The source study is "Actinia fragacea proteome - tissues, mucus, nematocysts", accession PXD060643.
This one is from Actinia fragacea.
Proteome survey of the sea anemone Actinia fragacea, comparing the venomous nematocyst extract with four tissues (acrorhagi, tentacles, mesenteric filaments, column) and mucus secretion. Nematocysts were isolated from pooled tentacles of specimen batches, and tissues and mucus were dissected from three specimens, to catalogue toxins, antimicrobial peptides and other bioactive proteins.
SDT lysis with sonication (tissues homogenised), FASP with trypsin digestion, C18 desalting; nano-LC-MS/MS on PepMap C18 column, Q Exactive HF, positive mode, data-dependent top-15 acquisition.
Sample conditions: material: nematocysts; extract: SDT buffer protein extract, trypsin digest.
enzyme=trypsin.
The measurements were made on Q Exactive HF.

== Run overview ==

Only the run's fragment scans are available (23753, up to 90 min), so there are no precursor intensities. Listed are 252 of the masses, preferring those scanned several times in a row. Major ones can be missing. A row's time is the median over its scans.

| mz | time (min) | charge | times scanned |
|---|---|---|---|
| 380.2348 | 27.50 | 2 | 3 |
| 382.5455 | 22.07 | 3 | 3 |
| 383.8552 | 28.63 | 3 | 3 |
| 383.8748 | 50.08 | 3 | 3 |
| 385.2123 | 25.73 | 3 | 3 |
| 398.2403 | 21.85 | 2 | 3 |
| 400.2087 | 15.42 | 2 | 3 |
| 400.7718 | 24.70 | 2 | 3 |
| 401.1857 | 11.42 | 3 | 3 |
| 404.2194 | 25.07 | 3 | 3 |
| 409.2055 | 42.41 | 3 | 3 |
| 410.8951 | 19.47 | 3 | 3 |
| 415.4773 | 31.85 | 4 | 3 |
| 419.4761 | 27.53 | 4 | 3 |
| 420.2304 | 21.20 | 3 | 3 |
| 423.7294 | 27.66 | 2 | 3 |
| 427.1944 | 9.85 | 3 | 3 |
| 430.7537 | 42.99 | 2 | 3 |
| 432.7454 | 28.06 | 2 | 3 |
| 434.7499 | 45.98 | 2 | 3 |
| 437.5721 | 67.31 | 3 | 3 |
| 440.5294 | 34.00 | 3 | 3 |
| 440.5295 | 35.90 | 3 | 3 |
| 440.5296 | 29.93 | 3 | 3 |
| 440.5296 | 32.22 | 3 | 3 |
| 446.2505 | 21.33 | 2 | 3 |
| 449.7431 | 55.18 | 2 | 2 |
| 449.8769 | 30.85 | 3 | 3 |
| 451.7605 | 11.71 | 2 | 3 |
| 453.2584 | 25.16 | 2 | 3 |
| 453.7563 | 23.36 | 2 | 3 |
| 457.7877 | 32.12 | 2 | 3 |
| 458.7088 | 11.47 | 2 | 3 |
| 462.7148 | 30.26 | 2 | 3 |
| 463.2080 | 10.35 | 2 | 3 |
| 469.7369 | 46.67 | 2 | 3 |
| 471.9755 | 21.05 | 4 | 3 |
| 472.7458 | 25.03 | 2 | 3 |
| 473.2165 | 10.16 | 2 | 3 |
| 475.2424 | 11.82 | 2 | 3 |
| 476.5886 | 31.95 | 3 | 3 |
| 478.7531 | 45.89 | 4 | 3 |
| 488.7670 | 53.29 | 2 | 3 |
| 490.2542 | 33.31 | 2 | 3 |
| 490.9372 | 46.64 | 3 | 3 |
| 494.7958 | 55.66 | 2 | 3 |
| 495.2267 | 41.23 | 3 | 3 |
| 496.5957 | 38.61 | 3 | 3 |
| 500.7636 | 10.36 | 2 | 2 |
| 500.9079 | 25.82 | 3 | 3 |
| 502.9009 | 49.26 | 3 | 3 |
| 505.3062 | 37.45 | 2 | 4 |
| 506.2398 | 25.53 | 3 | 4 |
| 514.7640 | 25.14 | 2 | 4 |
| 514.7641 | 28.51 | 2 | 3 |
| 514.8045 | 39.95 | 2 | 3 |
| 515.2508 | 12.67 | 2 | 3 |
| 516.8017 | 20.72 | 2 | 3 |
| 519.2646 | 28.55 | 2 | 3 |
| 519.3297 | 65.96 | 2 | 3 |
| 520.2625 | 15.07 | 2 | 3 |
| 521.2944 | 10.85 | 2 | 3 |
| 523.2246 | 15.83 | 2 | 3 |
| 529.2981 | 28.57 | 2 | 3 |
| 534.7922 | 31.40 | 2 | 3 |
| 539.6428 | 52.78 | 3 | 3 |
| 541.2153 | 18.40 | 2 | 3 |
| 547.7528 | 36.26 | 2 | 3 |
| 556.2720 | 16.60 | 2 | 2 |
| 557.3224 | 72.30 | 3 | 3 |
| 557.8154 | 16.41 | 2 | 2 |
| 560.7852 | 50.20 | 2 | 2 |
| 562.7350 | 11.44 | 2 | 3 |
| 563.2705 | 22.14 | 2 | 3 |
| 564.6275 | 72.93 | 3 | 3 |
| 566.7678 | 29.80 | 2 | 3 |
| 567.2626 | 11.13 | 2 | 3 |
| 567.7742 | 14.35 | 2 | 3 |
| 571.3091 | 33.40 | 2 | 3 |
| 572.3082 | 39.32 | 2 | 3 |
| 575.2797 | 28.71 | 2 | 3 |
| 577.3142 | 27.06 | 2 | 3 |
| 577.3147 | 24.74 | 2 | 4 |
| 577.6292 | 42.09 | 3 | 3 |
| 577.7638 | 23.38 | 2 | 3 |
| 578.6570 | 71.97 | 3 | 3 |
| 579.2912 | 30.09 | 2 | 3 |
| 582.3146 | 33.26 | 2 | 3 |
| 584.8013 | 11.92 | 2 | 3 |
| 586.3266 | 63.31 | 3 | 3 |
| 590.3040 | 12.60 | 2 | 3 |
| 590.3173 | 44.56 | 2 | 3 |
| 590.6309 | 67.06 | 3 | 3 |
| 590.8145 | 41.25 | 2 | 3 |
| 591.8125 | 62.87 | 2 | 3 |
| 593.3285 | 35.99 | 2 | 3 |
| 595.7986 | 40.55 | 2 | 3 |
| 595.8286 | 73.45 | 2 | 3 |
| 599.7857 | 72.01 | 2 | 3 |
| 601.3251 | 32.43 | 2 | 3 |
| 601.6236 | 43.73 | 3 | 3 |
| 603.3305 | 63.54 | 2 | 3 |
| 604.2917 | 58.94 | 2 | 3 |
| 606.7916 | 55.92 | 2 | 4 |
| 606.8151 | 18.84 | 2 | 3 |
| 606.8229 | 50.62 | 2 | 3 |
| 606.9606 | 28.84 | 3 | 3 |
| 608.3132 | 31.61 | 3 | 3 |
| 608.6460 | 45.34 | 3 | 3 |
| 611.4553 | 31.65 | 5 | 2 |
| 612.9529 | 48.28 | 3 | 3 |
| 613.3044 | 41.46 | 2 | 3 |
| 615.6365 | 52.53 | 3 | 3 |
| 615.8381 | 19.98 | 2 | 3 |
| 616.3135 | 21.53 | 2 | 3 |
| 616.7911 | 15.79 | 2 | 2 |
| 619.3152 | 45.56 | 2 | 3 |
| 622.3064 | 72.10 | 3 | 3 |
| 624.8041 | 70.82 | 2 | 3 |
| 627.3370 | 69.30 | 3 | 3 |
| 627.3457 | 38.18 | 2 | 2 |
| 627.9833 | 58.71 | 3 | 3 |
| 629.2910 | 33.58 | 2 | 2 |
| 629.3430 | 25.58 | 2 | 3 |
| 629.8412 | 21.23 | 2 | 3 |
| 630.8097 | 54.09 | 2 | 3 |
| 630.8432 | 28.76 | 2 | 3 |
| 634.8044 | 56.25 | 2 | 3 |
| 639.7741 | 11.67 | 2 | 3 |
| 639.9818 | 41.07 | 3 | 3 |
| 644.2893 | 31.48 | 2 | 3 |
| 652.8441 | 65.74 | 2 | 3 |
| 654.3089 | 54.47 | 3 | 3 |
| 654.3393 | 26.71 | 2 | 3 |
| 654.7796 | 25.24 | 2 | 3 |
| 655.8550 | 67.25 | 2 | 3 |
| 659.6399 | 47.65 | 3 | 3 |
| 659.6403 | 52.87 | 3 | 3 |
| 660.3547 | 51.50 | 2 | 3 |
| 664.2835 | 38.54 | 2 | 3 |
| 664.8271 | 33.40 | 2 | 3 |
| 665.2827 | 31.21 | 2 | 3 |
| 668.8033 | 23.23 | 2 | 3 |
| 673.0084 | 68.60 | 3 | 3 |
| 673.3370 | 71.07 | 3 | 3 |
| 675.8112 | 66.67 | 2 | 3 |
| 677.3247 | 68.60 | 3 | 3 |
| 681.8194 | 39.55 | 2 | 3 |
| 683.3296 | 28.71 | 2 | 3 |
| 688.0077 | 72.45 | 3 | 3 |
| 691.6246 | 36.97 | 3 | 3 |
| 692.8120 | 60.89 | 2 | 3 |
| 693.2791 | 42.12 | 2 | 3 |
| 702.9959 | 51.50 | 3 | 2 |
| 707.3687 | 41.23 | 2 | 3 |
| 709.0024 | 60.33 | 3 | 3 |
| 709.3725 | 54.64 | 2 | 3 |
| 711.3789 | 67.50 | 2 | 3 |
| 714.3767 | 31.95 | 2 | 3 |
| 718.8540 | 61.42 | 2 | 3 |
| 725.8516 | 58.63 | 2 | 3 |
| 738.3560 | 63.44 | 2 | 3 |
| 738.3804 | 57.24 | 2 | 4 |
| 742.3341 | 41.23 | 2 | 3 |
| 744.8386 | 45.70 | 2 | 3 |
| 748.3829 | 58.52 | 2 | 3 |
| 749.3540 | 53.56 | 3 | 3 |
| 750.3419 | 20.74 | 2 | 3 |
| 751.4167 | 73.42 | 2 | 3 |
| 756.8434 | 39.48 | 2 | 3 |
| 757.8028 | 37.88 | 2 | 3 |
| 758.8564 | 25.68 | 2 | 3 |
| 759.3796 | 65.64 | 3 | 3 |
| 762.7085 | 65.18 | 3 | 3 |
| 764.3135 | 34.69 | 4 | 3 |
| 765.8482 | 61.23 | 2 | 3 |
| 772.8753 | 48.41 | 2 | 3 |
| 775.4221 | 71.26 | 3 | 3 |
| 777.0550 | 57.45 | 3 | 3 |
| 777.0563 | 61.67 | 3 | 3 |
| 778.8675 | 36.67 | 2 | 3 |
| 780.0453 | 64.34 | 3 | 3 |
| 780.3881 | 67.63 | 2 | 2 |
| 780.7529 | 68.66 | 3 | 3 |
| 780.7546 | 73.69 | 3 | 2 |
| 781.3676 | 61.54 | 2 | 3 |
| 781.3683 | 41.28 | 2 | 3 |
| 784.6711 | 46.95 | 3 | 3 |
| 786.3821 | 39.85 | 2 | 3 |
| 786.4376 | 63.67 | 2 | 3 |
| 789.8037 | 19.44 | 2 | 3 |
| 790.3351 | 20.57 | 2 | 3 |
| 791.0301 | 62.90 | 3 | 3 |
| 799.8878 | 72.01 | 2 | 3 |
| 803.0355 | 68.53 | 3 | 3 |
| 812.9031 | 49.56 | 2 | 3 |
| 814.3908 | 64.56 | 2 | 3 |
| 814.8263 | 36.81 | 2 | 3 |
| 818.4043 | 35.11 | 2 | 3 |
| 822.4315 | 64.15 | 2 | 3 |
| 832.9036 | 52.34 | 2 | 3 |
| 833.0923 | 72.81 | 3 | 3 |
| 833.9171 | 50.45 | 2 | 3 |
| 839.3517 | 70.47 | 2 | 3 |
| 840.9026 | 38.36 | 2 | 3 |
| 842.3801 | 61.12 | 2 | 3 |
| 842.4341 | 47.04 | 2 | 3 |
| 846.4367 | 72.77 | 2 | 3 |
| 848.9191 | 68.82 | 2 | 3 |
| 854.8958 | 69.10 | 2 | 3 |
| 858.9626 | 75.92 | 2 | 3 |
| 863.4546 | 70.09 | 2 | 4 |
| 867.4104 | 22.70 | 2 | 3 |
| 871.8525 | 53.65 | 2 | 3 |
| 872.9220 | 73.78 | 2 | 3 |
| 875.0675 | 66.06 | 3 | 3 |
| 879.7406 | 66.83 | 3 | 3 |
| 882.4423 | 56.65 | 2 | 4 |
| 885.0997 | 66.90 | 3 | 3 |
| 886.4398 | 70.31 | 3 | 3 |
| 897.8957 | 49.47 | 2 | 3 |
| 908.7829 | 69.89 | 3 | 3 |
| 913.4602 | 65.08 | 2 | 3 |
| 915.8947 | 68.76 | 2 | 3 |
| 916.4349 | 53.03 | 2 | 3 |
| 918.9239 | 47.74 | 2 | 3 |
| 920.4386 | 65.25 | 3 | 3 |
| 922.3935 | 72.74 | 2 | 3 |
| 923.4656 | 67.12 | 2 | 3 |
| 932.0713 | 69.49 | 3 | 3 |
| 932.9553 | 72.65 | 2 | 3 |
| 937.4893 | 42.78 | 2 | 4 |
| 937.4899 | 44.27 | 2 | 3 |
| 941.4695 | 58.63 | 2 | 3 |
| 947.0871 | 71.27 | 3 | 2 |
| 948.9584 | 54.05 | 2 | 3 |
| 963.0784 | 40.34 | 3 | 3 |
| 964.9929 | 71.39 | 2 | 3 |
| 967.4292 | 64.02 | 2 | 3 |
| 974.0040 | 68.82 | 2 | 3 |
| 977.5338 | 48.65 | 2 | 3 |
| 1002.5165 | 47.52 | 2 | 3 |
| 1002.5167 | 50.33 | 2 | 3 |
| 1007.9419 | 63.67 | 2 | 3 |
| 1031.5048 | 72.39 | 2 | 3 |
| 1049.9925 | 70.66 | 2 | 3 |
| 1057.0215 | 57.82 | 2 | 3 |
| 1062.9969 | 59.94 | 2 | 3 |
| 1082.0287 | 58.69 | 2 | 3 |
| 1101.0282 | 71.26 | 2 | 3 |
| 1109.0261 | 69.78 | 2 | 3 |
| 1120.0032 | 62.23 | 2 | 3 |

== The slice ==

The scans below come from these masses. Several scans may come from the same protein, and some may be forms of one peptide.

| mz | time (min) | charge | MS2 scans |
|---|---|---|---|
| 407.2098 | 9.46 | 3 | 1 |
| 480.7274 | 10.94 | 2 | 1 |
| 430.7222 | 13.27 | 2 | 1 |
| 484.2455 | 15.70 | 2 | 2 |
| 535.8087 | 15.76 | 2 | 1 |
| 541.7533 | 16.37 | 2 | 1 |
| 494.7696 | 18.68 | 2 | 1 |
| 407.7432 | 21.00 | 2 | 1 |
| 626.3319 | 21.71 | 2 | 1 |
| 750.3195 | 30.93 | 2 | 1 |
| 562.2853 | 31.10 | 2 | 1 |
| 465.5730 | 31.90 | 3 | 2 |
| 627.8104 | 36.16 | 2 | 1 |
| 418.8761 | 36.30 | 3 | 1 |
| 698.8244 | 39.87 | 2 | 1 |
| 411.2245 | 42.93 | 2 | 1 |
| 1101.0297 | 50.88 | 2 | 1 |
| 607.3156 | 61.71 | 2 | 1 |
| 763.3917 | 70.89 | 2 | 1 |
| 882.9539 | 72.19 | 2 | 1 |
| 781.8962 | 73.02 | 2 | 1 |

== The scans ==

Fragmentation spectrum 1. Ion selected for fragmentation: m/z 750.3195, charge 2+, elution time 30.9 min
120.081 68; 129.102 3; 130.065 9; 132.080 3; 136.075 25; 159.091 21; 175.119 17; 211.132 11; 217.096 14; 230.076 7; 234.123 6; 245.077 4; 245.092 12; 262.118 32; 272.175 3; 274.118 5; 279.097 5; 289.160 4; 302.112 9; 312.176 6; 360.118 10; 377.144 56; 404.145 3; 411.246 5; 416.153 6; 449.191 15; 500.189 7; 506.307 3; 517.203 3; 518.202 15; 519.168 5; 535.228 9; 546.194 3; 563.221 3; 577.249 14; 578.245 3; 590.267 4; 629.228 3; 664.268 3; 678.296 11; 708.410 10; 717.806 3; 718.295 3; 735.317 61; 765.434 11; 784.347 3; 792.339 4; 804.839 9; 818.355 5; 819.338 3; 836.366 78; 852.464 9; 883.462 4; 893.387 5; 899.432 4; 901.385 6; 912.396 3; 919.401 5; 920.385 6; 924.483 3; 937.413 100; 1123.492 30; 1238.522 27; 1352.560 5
Explained peaks:
175.119,y1 +R
289.160,y2 +N
449.191,y3 +C[+57.0215]
577.249,y4 +Q
678.296,y5 +T
735.317,y6 +G
836.366,y7 +T
937.413,y8 +T
1123.492,y9 +W
1238.522,y10 +D
1352.560,y11 +N
262.118,b2 +FN
377.144,b3 +D
563.221,b4 +W
664.268,b5 +T
718.295,y6-NH3
818.355,y7-H2O
819.338,y7-NH3
919.401,y8-H2O
920.385,y8-NH3
245.092,b2-NH3
360.118,b3-NH3
546.194,b4-NH3
234.123,a2
535.228,a4
230.076,internal ND
274.118,internal DW-CO
302.112,internal DW
416.153,internal NDW
517.203,internal NDWT
120.081,Imm-F
159.091,Imm-W
Call: FNDWTTGTQC[+57.0215]NR
Posterior probability: 0.99
Alternatives: none
Protein: Uncharacterized protein LOC116293127 (LOC116293127, A0A6P8HN24, Actinia tenebrosa)

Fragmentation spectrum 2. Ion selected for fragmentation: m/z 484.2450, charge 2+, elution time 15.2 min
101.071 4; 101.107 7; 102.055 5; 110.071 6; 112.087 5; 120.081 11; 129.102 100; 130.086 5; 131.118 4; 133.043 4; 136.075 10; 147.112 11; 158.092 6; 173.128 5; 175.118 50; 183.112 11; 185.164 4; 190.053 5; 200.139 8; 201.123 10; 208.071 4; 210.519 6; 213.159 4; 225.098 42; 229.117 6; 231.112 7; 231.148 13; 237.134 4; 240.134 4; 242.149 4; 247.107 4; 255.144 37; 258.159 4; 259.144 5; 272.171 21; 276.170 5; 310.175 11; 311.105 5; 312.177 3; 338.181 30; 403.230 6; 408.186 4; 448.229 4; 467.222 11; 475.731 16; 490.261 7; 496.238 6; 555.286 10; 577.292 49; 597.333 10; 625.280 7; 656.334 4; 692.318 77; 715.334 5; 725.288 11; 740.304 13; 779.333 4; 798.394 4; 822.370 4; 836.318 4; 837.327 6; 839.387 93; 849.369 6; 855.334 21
Explained peaks:
175.118,y1 +R
403.230,y3 +LD
490.261,y4 +S
577.292,y5 +S
692.318,y6 +D
839.387,y7 +F
276.170,b2 +KF
158.092,y1-NH3
258.159,b2-H2O
259.144,b2-NH3
101.107,a1
475.731,parent-NH3(2+)
112.087,Imm-R-NH3
120.081,Imm-F
Call: KFDSSLDR
Posterior probability: 0.99
Alternatives: none
Protein: peptidylprolyl isomerase (LOC116294251, A0A6P8HPY9, Actinia tenebrosa)

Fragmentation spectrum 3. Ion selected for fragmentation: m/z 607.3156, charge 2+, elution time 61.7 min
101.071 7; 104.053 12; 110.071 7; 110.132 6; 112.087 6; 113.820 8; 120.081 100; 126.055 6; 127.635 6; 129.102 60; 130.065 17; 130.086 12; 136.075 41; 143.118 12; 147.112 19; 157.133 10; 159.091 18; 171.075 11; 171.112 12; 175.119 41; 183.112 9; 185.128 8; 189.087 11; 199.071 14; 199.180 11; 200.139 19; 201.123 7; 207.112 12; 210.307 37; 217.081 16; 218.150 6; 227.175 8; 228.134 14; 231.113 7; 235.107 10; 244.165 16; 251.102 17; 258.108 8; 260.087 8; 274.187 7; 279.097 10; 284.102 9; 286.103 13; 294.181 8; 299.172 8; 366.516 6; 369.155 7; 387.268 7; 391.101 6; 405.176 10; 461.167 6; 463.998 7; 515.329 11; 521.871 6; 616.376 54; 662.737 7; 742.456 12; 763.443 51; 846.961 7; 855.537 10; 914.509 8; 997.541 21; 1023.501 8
Explained peaks:
175.119,y1 +R
274.187,y2 +V
387.268,y3 +L
515.329,y4 +Q
616.376,y5 +T
763.443,y6 +F
997.541,y8 +SF
217.081,b2 +ES
199.071,b2-H2O
286.103,b3-H2O
189.087,a2
101.071,Imm-Q
112.087,Imm-R-NH3
120.081,Imm-F
Call: ESSFFTQLVR
Posterior probability: 0.99
Alternatives: none
Protein: Armadillo-like helical domain-containing protein 3 (LOC116292846, A0A6P8HTW9, Actinia tenebrosa)

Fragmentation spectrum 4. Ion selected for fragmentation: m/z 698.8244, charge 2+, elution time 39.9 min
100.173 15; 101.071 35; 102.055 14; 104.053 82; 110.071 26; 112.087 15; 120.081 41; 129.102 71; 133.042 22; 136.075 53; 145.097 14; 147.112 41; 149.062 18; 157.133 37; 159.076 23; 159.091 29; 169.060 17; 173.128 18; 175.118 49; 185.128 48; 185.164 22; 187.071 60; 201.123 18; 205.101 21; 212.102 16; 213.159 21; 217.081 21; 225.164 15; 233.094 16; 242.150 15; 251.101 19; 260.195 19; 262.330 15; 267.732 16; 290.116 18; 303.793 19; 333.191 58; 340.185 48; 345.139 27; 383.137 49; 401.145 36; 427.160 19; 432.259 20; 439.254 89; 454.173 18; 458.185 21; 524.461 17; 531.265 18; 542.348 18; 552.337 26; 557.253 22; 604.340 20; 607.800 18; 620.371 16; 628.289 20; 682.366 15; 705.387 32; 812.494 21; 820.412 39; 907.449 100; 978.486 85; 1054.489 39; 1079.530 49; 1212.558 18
Explained peaks:
147.112,y1 +K
333.191,y2 +W
432.259,y3 +V
604.340,y5 +AT
705.387,y6 +T
820.412,y7 +D
907.449,y8 +S
978.486,y9 +A
1079.530,y10 +T
187.071,b2 +EG
129.102,y1-H2O
531.265,y10-H2O(2+)
169.060,b2-H2O
401.145,b4-H2O
102.055,a1
159.076,a2
290.116,a3
104.053,Imm-M
159.091,Imm-W
Call: EGMTASDTATVWK
Posterior probability: 0.99
Alternatives: none
Protein: Motile sperm domain-containing protein 2-like (LOC116292439, A0A6P8HSH7, Actinia tenebrosa)

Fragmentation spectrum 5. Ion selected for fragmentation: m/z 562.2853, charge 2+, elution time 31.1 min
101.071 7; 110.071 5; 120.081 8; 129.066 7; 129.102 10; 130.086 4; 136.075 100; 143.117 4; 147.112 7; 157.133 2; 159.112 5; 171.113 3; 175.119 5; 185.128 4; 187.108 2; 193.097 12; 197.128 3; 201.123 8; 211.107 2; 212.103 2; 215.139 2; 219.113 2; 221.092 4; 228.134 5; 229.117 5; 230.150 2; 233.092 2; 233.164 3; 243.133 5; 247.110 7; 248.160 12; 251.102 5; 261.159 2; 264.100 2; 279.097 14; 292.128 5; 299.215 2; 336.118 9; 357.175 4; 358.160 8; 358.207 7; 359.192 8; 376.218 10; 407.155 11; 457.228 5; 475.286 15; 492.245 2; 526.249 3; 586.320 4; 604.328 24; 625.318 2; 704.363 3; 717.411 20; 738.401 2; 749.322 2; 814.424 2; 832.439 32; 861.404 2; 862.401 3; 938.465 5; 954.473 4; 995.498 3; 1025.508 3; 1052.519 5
Explained peaks:
147.112,y1 +K
248.160,y2 +T
376.218,y3 +Q
475.286,y4 +V
604.328,y5 +E
717.411,y6 +I
832.439,y7 +D
995.498,y8 +Y
1052.519,y9 +G
129.066,b2 +AG
292.128,b3 +Y
407.155,b4 +D
129.102,y1-H2O
130.086,y1-NH3
230.150,y2-H2O
358.207,y3-H2O
359.192,y3-NH3
586.320,y5-H2O
814.424,y7-H2O
101.071,a2
193.097,internal GY-CO
201.123,internal DI-CO
215.139,internal IE-CO
221.092,internal GY
228.134,internal VQ
229.117,internal DI
243.133,internal IE
251.102,internal YD-CO
279.097,internal YD
336.118,internal GYD
357.175,internal EVQ
358.160,internal DIE
457.228,internal DIEV
136.075,Imm-Y
Call: AGYDIEVQTK
Posterior probability: 0.99
Alternatives: none
Protein: Flotillin-1-like (LOC116308665, A0A6P8JF55, Actinia tenebrosa)

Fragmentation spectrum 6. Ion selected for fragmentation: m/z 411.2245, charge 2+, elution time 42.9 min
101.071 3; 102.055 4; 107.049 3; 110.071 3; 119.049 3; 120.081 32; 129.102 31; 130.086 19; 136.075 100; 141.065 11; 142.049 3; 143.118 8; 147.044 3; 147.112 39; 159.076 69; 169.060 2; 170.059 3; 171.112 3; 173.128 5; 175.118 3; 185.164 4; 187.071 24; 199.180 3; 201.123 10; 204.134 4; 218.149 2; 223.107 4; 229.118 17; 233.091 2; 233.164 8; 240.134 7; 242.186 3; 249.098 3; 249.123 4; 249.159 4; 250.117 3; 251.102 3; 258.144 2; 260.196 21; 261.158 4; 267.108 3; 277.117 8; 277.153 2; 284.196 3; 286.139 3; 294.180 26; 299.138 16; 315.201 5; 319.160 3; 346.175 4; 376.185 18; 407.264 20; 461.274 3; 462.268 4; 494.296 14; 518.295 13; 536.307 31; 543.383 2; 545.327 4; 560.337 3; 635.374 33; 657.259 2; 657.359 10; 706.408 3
Explained peaks:
147.112,y1 +K
260.196,y2 +L
407.264,y3 +F
536.307,y4 +E
635.374,y5 +V
706.408,y6 +A
187.071,b2 +DA
286.139,b3 +V
129.102,y1-H2O
130.086,y1-NH3
242.186,y2-H2O
518.295,y4-H2O
169.060,b2-H2O
159.076,a2
258.144,a3
143.118,internal AV-CO
171.112,internal AV
201.123,internal VE-CO
229.118,internal VE
233.164,internal FL-CO
249.123,internal EF-CO
261.158,internal FL
277.117,internal EF
376.185,internal VEF
102.055,Imm-E
120.081,Imm-F
Call: DAVEFLK
Posterior probability: 0.99
Alternatives: none
Protein: Acyl carrier protein (LOC116308882, A0A6P8JG38, Actinia tenebrosa)

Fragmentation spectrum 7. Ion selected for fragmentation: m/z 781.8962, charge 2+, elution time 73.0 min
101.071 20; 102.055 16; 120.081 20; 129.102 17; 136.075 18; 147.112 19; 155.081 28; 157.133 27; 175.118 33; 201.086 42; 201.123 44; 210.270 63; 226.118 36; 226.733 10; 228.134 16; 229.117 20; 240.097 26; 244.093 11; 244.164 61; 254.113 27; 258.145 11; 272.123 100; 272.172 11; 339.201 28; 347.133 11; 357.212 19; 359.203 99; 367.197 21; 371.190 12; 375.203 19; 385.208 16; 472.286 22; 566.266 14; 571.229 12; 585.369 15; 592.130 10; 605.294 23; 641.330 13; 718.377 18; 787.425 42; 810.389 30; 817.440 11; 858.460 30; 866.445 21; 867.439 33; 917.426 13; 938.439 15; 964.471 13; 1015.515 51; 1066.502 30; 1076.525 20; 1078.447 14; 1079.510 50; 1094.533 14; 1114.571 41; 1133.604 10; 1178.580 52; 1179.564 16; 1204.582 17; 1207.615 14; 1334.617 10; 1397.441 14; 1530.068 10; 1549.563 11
Explained peaks:
147.112,y1 +K
244.164,y2 +P
375.203,y3 +M
605.294,y5 +ET
718.377,y6 +L
817.440,y7 +V
964.471,y8 +M[+15.9949]
1079.510,y9 +D
1178.580,y10 +V
201.086,b2 +EA
272.123,b3 +A
385.208,b4 +I
129.102,y1-H2O
1015.515,y9-CH4SO
1114.571,y10-CH4SO
254.113,b3-H2O
367.197,b4-H2O
102.055,a1
357.212,a4
Call: EAAIVDM[+15.9949]VLETMPK
Posterior probability: 0.99
Alternatives: none
Protein: Flotillin-1-like (LOC116308665, A0A6P8JF55, Actinia tenebrosa)

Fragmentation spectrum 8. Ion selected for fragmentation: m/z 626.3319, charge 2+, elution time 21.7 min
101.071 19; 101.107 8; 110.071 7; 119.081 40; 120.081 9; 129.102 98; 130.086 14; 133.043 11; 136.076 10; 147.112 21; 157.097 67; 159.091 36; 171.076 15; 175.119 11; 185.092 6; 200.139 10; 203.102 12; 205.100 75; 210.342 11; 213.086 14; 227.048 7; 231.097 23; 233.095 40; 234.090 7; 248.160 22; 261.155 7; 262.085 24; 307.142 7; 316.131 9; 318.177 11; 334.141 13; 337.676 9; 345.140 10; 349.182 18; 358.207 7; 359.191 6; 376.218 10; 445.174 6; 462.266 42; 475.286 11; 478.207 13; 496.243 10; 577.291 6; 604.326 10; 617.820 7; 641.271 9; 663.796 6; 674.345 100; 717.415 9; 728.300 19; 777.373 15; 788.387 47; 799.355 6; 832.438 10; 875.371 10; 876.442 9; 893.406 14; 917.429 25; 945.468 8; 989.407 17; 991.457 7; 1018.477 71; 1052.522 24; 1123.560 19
Compared with scan 5, the neutral mass is about 128.09 Da heavier. Recurring here: that scan's y1, y2, y3, y4, y5, y6, y7 and y9.
Explained peaks:
147.112,y1 +K
248.160,y2 +T
376.218,y3 +Q
475.286,y4 +V
604.326,y5 +E
717.415,y6 +I
832.438,y7 +D
1052.522,y9 +GY
1123.560,y10 +A
200.139,b2 +KA
777.373,b7
876.442,b8 +V
129.102,y1-H2O
130.086,y1-NH3
358.207,y3-H2O
359.191,y3-NH3
101.107,a1
617.820,parent-NH3(2+)
101.071,Imm-Q
136.076,Imm-Y
Call: KAGYDIEVQTK
Posterior probability: 0.99
Alternatives: none
Protein: Flotillin-1-like (LOC116308665, A0A6P8JF55, Actinia tenebrosa)

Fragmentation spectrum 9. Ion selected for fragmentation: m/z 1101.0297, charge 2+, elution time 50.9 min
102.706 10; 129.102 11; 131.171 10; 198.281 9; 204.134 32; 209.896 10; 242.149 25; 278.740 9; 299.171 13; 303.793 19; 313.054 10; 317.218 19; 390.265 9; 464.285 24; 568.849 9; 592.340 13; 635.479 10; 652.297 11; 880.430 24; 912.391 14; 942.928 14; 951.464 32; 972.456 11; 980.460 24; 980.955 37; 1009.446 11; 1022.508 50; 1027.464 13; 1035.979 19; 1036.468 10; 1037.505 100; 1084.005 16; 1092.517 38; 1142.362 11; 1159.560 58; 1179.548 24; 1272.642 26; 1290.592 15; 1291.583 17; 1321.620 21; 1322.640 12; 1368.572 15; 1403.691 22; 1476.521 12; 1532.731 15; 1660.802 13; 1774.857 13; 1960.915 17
Explained peaks:
204.134,y2 +GK
317.218,y3 +L
464.285,y4 +F
592.340,y5 +Q
880.430,y7 +C[+57.0215]Q
951.464,y8 +A
1022.508,y9 +A
1159.560,y10 +H
1272.642,y11 +L
1403.691,y12 +M
1532.731,y13 +E
1660.802,y14 +Q
980.460,y17(2+) +GQN
242.149,b2 +IQ
299.171,b3 +G
1179.548,b10
1321.620,b12 +AA
942.928,b16(2+)
129.102,y1-H2O
1035.979,y18-NH3(2+)
652.297,b6-NH3
912.391,b8-NH3
1092.517,parent-NH3(2+)
980.955,y17(2+) M+1
Call: IQGQNQEMLHAAC[+57.0215]QQFLGK
Posterior probability: 0.99
Alternatives: none
Protein: Flotillin-1-like (LOC116308665, A0A6P8JF55, Actinia tenebrosa)

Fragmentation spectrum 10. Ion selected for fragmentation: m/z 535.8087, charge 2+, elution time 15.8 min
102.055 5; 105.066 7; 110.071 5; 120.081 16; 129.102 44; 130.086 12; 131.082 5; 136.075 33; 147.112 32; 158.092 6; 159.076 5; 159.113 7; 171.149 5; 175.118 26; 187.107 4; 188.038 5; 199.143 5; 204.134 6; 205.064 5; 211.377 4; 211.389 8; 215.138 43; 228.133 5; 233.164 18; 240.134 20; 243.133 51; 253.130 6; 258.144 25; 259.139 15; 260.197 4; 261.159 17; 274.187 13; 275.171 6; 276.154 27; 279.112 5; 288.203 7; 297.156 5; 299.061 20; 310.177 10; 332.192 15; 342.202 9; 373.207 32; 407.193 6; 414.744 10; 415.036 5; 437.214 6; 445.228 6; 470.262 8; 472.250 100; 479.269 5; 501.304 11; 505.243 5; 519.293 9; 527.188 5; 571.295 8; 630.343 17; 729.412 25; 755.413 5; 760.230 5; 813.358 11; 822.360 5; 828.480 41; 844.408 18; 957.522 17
Explained peaks:
147.112,y1 +K
276.154,y2 +E
373.207,y3 +P
501.304,y4 +K
630.343,y5 +E
729.412,y6 +V
828.480,y7 +V
414.744,y7(2+)
957.522,y8 +E
479.269,y8(2+)
243.133,b2 +IE
342.202,b3 +V
129.102,y1-H2O
130.086,y1-NH3
258.144,y2-H2O
470.262,y8-H2O(2+)
215.138,a2
102.055,Imm-E
Call: IEVVEKPEK
Posterior probability: 0.99
Alternatives: none
Protein: peptidylprolyl isomerase (LOC116294251, A0A6P8HPY9, Actinia tenebrosa)

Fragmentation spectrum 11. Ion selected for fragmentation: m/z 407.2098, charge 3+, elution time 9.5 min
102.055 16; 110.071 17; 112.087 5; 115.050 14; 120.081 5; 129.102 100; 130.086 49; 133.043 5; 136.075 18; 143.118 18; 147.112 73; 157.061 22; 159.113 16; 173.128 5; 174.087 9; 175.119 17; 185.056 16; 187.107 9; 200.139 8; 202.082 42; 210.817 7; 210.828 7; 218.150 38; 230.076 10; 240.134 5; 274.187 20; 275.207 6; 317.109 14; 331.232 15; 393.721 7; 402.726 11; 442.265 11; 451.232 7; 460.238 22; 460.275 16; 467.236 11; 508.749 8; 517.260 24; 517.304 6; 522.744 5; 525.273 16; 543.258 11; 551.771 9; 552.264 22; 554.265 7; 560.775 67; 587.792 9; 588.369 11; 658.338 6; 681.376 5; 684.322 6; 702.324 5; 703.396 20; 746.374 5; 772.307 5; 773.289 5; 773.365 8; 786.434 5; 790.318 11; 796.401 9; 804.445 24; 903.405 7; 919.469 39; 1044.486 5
Explained peaks:
147.112,y1 +K
218.150,y2 +A
331.232,y3 +L
460.275,y4 +E
588.369,y5 +K
703.396,y6 +D
804.445,y7 +T
402.726,y7(2+)
919.469,y8 +D
460.238,y8(2+)
517.260,y9(2+) +N
560.775,y10(2+) +S
187.107,b2 +VS
129.102,y1-H2O
130.086,y1-NH3
200.139,y2-H2O
442.265,y4-H2O
786.434,y7-H2O
393.721,y7-H2O(2+)
451.232,y8-H2O(2+)
508.749,y9-NH3(2+)
551.771,y10-H2O(2+)
552.264,y10-NH3(2+)
159.113,a2
174.087,internal SN-CO
202.082,internal SN
230.076,internal ND
317.109,internal SND
102.055,Imm-E
Call: VSNDTDKELAK
Posterior probability: 0.99
Alternatives: none
Protein: dolichyl-diphosphooligosaccharide--protein glycotransferase (LOC116301005, A0A6P8IGF5, Actinia tenebrosa)

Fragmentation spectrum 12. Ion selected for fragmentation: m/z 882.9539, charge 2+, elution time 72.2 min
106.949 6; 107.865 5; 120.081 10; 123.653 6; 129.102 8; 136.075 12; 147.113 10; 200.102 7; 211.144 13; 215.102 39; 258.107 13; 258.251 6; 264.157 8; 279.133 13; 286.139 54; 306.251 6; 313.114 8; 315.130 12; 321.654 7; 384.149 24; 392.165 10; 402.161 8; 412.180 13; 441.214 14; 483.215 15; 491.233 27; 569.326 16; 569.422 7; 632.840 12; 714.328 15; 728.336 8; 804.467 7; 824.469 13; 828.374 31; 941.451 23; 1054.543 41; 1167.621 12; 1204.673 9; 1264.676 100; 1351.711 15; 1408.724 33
Explained peaks:
147.113,y1 +K
441.214,y3 +MY
714.328,y5 +C[+57.0215]L
828.374,y6 +N
941.451,y7 +L
1054.543,y8 +L
1167.621,y9 +I
1264.676,y10 +P
632.840,y10(2+)
1351.711,y11 +S
1408.724,y12 +G
215.102,b2 +VD
286.139,b3 +A
129.102,y1-H2O
483.215,b6-H2O
200.102,internal AAG
211.144,internal PI
258.107,internal DAA
315.130,internal DAAG
136.075,Imm-Y
Call: VDAAGSPILLNC[+57.0215]LMYK
Posterior probability: 0.99
Alternatives: none
Protein: dolichyl-diphosphooligosaccharide--protein glycotransferase (LOC116301005, A0A6P8IGF5, Actinia tenebrosa)

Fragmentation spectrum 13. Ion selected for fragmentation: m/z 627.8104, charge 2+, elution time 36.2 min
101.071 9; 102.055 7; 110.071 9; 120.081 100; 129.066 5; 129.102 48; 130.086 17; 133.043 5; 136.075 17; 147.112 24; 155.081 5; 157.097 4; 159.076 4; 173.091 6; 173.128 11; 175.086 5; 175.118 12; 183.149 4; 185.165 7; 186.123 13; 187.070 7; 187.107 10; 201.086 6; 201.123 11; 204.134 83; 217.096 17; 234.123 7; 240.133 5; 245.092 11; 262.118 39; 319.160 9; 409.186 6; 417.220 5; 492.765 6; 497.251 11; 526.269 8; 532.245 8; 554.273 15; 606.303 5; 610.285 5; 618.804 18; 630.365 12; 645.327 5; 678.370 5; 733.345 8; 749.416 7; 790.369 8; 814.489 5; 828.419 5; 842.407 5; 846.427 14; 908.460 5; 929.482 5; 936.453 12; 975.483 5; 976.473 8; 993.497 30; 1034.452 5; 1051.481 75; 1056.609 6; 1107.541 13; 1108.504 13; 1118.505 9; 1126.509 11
Explained peaks:
147.112,y1 +K
204.134,y2 +G
319.160,y3 +D
733.345,y6 +REE
846.427,y7 +L
993.497,y8 +F
497.251,y8(2+)
1107.541,y9 +N
554.273,y9(2+)
262.118,b2 +FN
409.186,b3 +F
678.370,b5 +LR
936.453,b7 +EE
1051.481,b8 +D
1108.504,b9 +G
129.102,y1-H2O
130.086,y1-NH3
186.123,y2-H2O
187.107,y2-NH3
828.419,y7-H2O
975.483,y8-H2O
976.473,y8-NH3
245.092,b2-NH3
1034.452,b8-NH3
234.123,a2
908.460,a7
618.804,parent-H2O(2+)
102.055,Imm-E
120.081,Imm-F
Call: FNFLREEDGK
Posterior probability: 0.99
Alternatives: none
Protein: Profilin (LOC116295971, A0A6P8HWP0, Actinia tenebrosa)

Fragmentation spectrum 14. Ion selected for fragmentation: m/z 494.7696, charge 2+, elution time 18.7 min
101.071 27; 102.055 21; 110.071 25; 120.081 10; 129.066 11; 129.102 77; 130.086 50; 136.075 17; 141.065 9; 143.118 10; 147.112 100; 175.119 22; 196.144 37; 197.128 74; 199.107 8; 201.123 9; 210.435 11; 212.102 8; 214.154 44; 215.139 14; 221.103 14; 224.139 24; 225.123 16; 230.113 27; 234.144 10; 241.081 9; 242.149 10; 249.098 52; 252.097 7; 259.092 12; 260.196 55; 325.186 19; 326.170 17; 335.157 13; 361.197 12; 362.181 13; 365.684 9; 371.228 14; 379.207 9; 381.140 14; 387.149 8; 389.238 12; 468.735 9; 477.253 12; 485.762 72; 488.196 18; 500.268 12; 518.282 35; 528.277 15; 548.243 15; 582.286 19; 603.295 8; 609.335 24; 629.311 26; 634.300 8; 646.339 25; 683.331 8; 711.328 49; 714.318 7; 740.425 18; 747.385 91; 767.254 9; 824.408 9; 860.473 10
Explained peaks:
147.112,y1 +K
260.196,y2 +I
389.238,y3 +E
518.282,y4 +E
646.339,y5 +Q
747.385,y6 +T
860.473,y7 +L
242.149,b2 +QL
129.102,y1-H2O
130.086,y1-NH3
371.228,y3-H2O
500.268,y4-H2O
629.311,y5-NH3
365.684,y6-NH3(2+)
224.139,b2-H2O
225.123,b2-NH3
325.186,b3-H2O
326.170,b3-NH3
582.286,b5-H2O
711.328,b6-H2O
824.408,b7-H2O
101.071,a1
214.154,a2
485.762,parent-H2O(2+)
197.128,internal LT-H2O
212.102,internal TQ-H2O
215.139,internal LT
230.113,internal TQ
241.081,internal EE-H2O
259.092,internal EE
387.149,internal QEE
488.196,internal TQEE
102.055,Imm-E
Call: QLTQEEIK
Posterior probability: 0.99
Alternatives: none
Protein: peptidylprolyl isomerase (LOC116294251, A0A6P8HPY9, Actinia tenebrosa)

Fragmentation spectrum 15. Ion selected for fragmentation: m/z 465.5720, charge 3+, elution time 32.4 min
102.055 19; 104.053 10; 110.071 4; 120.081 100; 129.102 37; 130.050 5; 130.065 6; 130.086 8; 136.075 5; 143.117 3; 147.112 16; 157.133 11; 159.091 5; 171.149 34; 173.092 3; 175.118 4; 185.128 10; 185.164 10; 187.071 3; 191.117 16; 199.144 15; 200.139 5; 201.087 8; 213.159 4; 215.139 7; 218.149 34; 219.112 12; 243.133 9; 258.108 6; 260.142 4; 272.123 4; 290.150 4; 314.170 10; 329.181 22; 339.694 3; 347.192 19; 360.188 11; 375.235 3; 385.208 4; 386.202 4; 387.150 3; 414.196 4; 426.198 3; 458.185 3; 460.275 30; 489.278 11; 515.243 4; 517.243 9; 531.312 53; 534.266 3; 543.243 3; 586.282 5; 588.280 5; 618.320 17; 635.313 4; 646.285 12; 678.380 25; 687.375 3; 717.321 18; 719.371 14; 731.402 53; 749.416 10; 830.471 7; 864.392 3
Explained peaks:
147.112,y1 +K
218.149,y2 +A
347.192,y3 +E
460.275,y4 +I
531.312,y5 +A
678.380,y6 +F
339.694,y6(2+)
749.416,y7 +A
260.142,b2 +MK
517.243,b5 +GEA
646.285,b6 +E
717.321,b7 +A
864.392,b8 +F
129.102,y1-H2O
130.086,y1-NH3
200.139,y2-H2O
329.181,y3-H2O
731.402,y7-H2O
157.133,internal AI-CO
173.092,internal EA-CO
185.128,internal AI
187.071,internal GE
191.117,internal AF-CO
201.087,internal EA
215.139,internal IE-CO
219.112,internal AF
243.133,internal IE
258.108,internal GEA
272.123,internal AEA
290.150,internal AFA
314.170,internal AIE
385.208,internal AIEA
386.202,internal KGEA
387.150,internal GEAE
102.055,Imm-E
104.053,Imm-M
120.081,Imm-F
Call: MKGEAEAFAIEAK
Posterior probability: 0.99
Alternatives: none
Protein: Flotillin-1-like (LOC116308665, A0A6P8JF55, Actinia tenebrosa)

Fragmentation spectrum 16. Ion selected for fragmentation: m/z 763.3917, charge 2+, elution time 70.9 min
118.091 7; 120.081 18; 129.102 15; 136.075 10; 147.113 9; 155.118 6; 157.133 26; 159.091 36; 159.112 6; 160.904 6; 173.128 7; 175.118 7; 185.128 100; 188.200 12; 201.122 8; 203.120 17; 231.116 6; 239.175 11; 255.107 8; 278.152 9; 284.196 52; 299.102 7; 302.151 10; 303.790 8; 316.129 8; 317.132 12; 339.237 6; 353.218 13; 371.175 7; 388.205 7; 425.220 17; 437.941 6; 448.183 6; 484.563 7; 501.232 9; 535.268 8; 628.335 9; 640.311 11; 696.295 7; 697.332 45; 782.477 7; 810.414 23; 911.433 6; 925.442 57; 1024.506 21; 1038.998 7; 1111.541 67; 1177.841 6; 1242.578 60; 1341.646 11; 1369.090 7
Explained peaks:
147.113,y1 +K
278.152,y2 +M
425.220,y3 +F
640.311,y5 +SQ
697.332,y6 +G
810.414,y7 +L
925.442,y8 +D
1024.506,y9 +V
1111.541,y10 +S
1242.578,y11 +M
1341.646,y12 +V
185.128,b2 +LA
284.196,b3 +V
129.102,y1-H2O
535.268,y4-H2O
157.133,a2
203.120,internal VM-CO
231.116,internal VM
302.151,internal AVM
120.081,Imm-F
Call: LAVMSVDLGSQFMK
Posterior probability: 0.99
Alternatives: none
Protein: Hypoxia up-regulated protein 1 (LOC116293091, A0A6P8HUR4, Actinia tenebrosa)

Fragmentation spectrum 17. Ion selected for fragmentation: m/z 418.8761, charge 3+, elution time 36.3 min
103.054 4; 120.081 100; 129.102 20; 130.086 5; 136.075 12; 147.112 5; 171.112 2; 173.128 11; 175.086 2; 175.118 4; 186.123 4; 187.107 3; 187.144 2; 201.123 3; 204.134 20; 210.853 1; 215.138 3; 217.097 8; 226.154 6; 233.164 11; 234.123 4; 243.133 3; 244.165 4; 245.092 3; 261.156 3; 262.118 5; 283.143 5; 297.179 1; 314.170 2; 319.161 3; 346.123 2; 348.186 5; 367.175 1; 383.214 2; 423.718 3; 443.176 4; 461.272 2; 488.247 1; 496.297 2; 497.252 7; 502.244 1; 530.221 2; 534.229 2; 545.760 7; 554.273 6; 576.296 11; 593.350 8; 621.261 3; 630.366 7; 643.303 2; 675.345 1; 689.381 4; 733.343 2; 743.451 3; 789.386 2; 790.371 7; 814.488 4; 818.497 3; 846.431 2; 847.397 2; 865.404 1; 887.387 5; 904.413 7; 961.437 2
Same neutral mass as scan 13, in a different charge state and at about the same time. The peaks in common include that scan's b2, y1, y2, y3, y6, y7, y8(2+) and y9(2+).
Explained peaks:
147.112,y1 +K
204.134,y2 +G
319.161,y3 +D
733.343,y6 +REE
367.175,y6(2+)
846.431,y7 +L
423.718,y7(2+)
497.252,y8(2+) +F
554.273,y9(2+) +N
262.118,b2 +FN
129.102,y1-H2O
130.086,y1-NH3
186.123,y2-H2O
187.107,y2-NH3
488.247,y8-H2O(2+)
245.092,b2-NH3
234.123,a2
530.221,internal REED
120.081,Imm-F
Call: FNFLREEDGK
Posterior probability: 0.99
Alternatives: none
Protein: Profilin (LOC116295971, A0A6P8HWP0, Actinia tenebrosa)
Apparently also in the isolation window: FYPTEDVPKPLAHR, charge 4, m/z 418.22; its peaks: y1 175.118, y3 383.214, y4 496.297, y5 593.350, y7 818.497

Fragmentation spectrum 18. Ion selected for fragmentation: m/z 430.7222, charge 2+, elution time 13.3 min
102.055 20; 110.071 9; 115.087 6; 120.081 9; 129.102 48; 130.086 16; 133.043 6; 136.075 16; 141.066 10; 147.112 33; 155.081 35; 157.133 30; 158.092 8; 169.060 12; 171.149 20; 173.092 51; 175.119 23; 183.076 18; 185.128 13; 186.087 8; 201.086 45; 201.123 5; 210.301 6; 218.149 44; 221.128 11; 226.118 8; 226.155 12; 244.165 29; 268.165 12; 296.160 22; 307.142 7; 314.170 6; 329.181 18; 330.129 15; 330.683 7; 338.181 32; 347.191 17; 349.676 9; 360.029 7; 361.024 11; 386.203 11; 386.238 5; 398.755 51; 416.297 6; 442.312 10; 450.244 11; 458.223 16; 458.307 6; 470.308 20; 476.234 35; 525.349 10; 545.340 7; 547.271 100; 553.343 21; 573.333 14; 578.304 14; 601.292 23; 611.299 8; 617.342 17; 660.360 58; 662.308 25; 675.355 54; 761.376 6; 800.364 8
Explained peaks:
147.112,y1 +K
218.149,y2 +A
347.191,y3 +E
476.234,y4 +E
547.271,y5 +A
660.360,y6 +L
330.683,y6(2+)
201.086,b2 +EA
314.170,b3 +L
129.102,y1-H2O
130.086,y1-NH3
201.123,y2-NH3
329.181,y3-H2O
458.223,y4-H2O
183.076,b2-H2O
296.160,b3-H2O
102.055,a1
173.092,a2
157.133,internal AL-CO
185.128,internal AL
330.129,internal AEE
Call: EALAEEAK
Posterior probability: 0.99
Alternatives: none
Protein: Flotillin-1-like (LOC116308665, A0A6P8JF55, Actinia tenebrosa)

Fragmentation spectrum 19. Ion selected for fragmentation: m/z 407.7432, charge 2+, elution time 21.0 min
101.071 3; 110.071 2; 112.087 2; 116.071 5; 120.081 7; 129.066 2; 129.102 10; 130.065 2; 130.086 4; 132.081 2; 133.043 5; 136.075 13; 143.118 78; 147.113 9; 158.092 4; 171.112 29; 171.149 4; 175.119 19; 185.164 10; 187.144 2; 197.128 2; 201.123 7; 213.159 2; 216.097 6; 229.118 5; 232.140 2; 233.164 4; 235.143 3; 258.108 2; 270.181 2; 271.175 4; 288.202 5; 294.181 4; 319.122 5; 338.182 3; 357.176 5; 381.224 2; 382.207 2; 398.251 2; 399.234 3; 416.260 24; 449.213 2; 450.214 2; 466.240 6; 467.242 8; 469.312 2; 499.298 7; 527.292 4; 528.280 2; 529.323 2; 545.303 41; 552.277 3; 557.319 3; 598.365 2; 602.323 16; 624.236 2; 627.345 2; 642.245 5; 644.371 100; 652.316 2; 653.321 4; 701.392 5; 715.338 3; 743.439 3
Explained peaks: none
Call: unidentified

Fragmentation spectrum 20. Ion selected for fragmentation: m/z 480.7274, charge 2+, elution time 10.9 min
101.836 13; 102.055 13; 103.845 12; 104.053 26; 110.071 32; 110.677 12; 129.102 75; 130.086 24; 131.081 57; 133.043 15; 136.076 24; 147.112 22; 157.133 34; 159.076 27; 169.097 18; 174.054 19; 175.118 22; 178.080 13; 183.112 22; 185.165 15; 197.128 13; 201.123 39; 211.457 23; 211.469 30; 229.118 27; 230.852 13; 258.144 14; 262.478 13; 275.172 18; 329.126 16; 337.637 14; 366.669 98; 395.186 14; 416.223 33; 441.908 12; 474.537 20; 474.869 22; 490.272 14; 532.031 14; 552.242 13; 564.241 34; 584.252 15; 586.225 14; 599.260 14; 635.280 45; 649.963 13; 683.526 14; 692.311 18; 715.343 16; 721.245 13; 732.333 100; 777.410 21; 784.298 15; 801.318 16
Explained peaks:
147.112,y1 +K
275.172,y2 +Q
564.241,y4 +C[+57.0215]E
635.280,y5 +A
732.333,y6 +P
366.669,y6(2+)
229.118,b2 +ID
129.102,y1-H2O
130.086,y1-NH3
258.144,y2-NH3
201.123,a2
329.126,internal PAC[+57.0215]
586.225,internal PAC[+57.0215]EQ
102.055,Imm-E
133.043,Imm-C(cam)
Call: IDPAC[+57.0215]EQK
Posterior probability: 0.90
Alternatives: none
Protein: Forkhead box protein K1-like (LOC116298885, A0A6P8I7T1, Actinia tenebrosa)

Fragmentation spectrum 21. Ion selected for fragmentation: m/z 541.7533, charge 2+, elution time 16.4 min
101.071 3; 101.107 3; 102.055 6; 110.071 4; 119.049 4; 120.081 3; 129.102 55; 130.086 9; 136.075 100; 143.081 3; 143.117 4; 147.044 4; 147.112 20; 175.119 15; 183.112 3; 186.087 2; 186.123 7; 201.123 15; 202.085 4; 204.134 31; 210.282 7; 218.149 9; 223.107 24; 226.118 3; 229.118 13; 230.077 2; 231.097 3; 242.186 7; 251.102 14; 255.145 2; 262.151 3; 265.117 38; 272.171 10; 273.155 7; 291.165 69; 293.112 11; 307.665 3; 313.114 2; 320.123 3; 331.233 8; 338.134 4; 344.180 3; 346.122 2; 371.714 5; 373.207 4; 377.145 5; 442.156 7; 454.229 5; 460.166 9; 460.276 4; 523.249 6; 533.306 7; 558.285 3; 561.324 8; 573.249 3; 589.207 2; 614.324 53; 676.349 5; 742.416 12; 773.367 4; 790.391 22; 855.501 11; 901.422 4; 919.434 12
Explained peaks:
147.112,y1 +K
218.149,y2 +A
331.233,y3 +I
460.276,y4 +E
561.324,y5 +T
676.349,y6 +D
790.391,y7 +N
919.434,y8 +E
293.112,b2 +YE
129.102,y1-H2O
130.086,y1-NH3
201.123,y2-NH3
773.367,y7-NH3
901.422,y8-H2O
265.117,a2
344.180,internal TEI
346.122,internal DTE
460.166,internal ENDT
101.107,Imm-K
102.055,Imm-E
136.075,Imm-Y
Call: YENDTEIAK
Posterior probability: 0.99
Alternatives: none
Protein: Flotillin-1-like (LOC116308665, A0A6P8JF55, Actinia tenebrosa)

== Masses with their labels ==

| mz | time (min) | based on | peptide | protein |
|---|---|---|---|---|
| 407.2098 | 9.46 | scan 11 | VSNDTDKELAK | dolichyl-diphosphooligosaccharide--protein glycotransferase (A0A6P8IGF5) |
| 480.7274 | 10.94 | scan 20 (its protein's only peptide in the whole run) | IDPAC[+57.0215]EQK | Forkhead box protein K1-like (A0A6P8I7T1) (rests on one peptide) |
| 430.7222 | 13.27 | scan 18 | EALAEEAK | Flotillin-1-like (A0A6P8JF55) |
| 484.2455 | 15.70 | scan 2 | KFDSSLDR | peptidylprolyl isomerase (A0A6P8HPY9) |
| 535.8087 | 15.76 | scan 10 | IEVVEKPEK | peptidylprolyl isomerase (A0A6P8HPY9) |
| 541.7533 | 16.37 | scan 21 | YENDTEIAK | Flotillin-1-like (A0A6P8JF55) |
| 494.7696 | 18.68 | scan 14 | QLTQEEIK | peptidylprolyl isomerase (A0A6P8HPY9) |
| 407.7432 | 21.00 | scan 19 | unassigned | - |
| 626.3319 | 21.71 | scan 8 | KAGYDIEVQTK | Flotillin-1-like (A0A6P8JF55) |
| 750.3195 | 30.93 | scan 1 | FNDWTTGTQC[+57.0215]NR | Uncharacterized protein LOC116293127 (A0A6P8HN24) |
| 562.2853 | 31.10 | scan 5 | AGYDIEVQTK | Flotillin-1-like (A0A6P8JF55) |
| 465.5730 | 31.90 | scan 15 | MKGEAEAFAIEAK | Flotillin-1-like (A0A6P8JF55) |
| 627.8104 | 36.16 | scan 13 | FNFLREEDGK | Profilin (A0A6P8HWP0) |
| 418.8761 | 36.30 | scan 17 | FNFLREEDGK | Profilin (A0A6P8HWP0) |
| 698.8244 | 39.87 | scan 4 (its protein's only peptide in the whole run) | EGMTASDTATVWK | Motile sperm domain-containing protein 2-like (A0A6P8HSH7) (rests on one peptide) |
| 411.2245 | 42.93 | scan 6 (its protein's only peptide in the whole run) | DAVEFLK | Acyl carrier protein (A0A6P8JG38) (rests on one peptide) |
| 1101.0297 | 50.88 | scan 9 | IQGQNQEMLHAAC[+57.0215]QQFLGK | Flotillin-1-like (A0A6P8JF55) |
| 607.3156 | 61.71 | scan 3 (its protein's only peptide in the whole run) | ESSFFTQLVR | Armadillo-like helical domain-containing protein 3 (A0A6P8HTW9) (rests on one peptide) |
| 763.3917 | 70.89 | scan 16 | LAVMSVDLGSQFMK | Hypoxia up-regulated protein 1 (A0A6P8HUR4) |
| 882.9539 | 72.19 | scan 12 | VDAAGSPILLNC[+57.0215]LMYK | dolichyl-diphosphooligosaccharide--protein glycotransferase (A0A6P8IGF5) |
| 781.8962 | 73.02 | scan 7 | EAAIVDM[+15.9949]VLETMPK | Flotillin-1-like (A0A6P8JF55) |

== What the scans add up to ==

- Scans 2, 10 and 14: 3 peptides of peptidylprolyl isomerase (LOC116294251, A0A6P8HPY9, Actinia tenebrosa). These scans cover residues 28-36, 60-67 and 152-159 of its 208 residues.
- Scans 5, 7, 8, 9, 15, 18 and 21: 7 peptides of Flotillin-1-like (LOC116308665, A0A6P8JF55, Actinia tenebrosa). These scans cover residues 75-93, 193-200, 205-213, 222-232, 320-332 and 352-365 of its 428 residues.
- Scans 11 and 12: 2 peptides of dolichyl-diphosphooligosaccharide--protein glycotransferase (LOC116301005, A0A6P8IGF5, Actinia tenebrosa). These scans cover residues 6-16 and 673-688 of its 804 residues.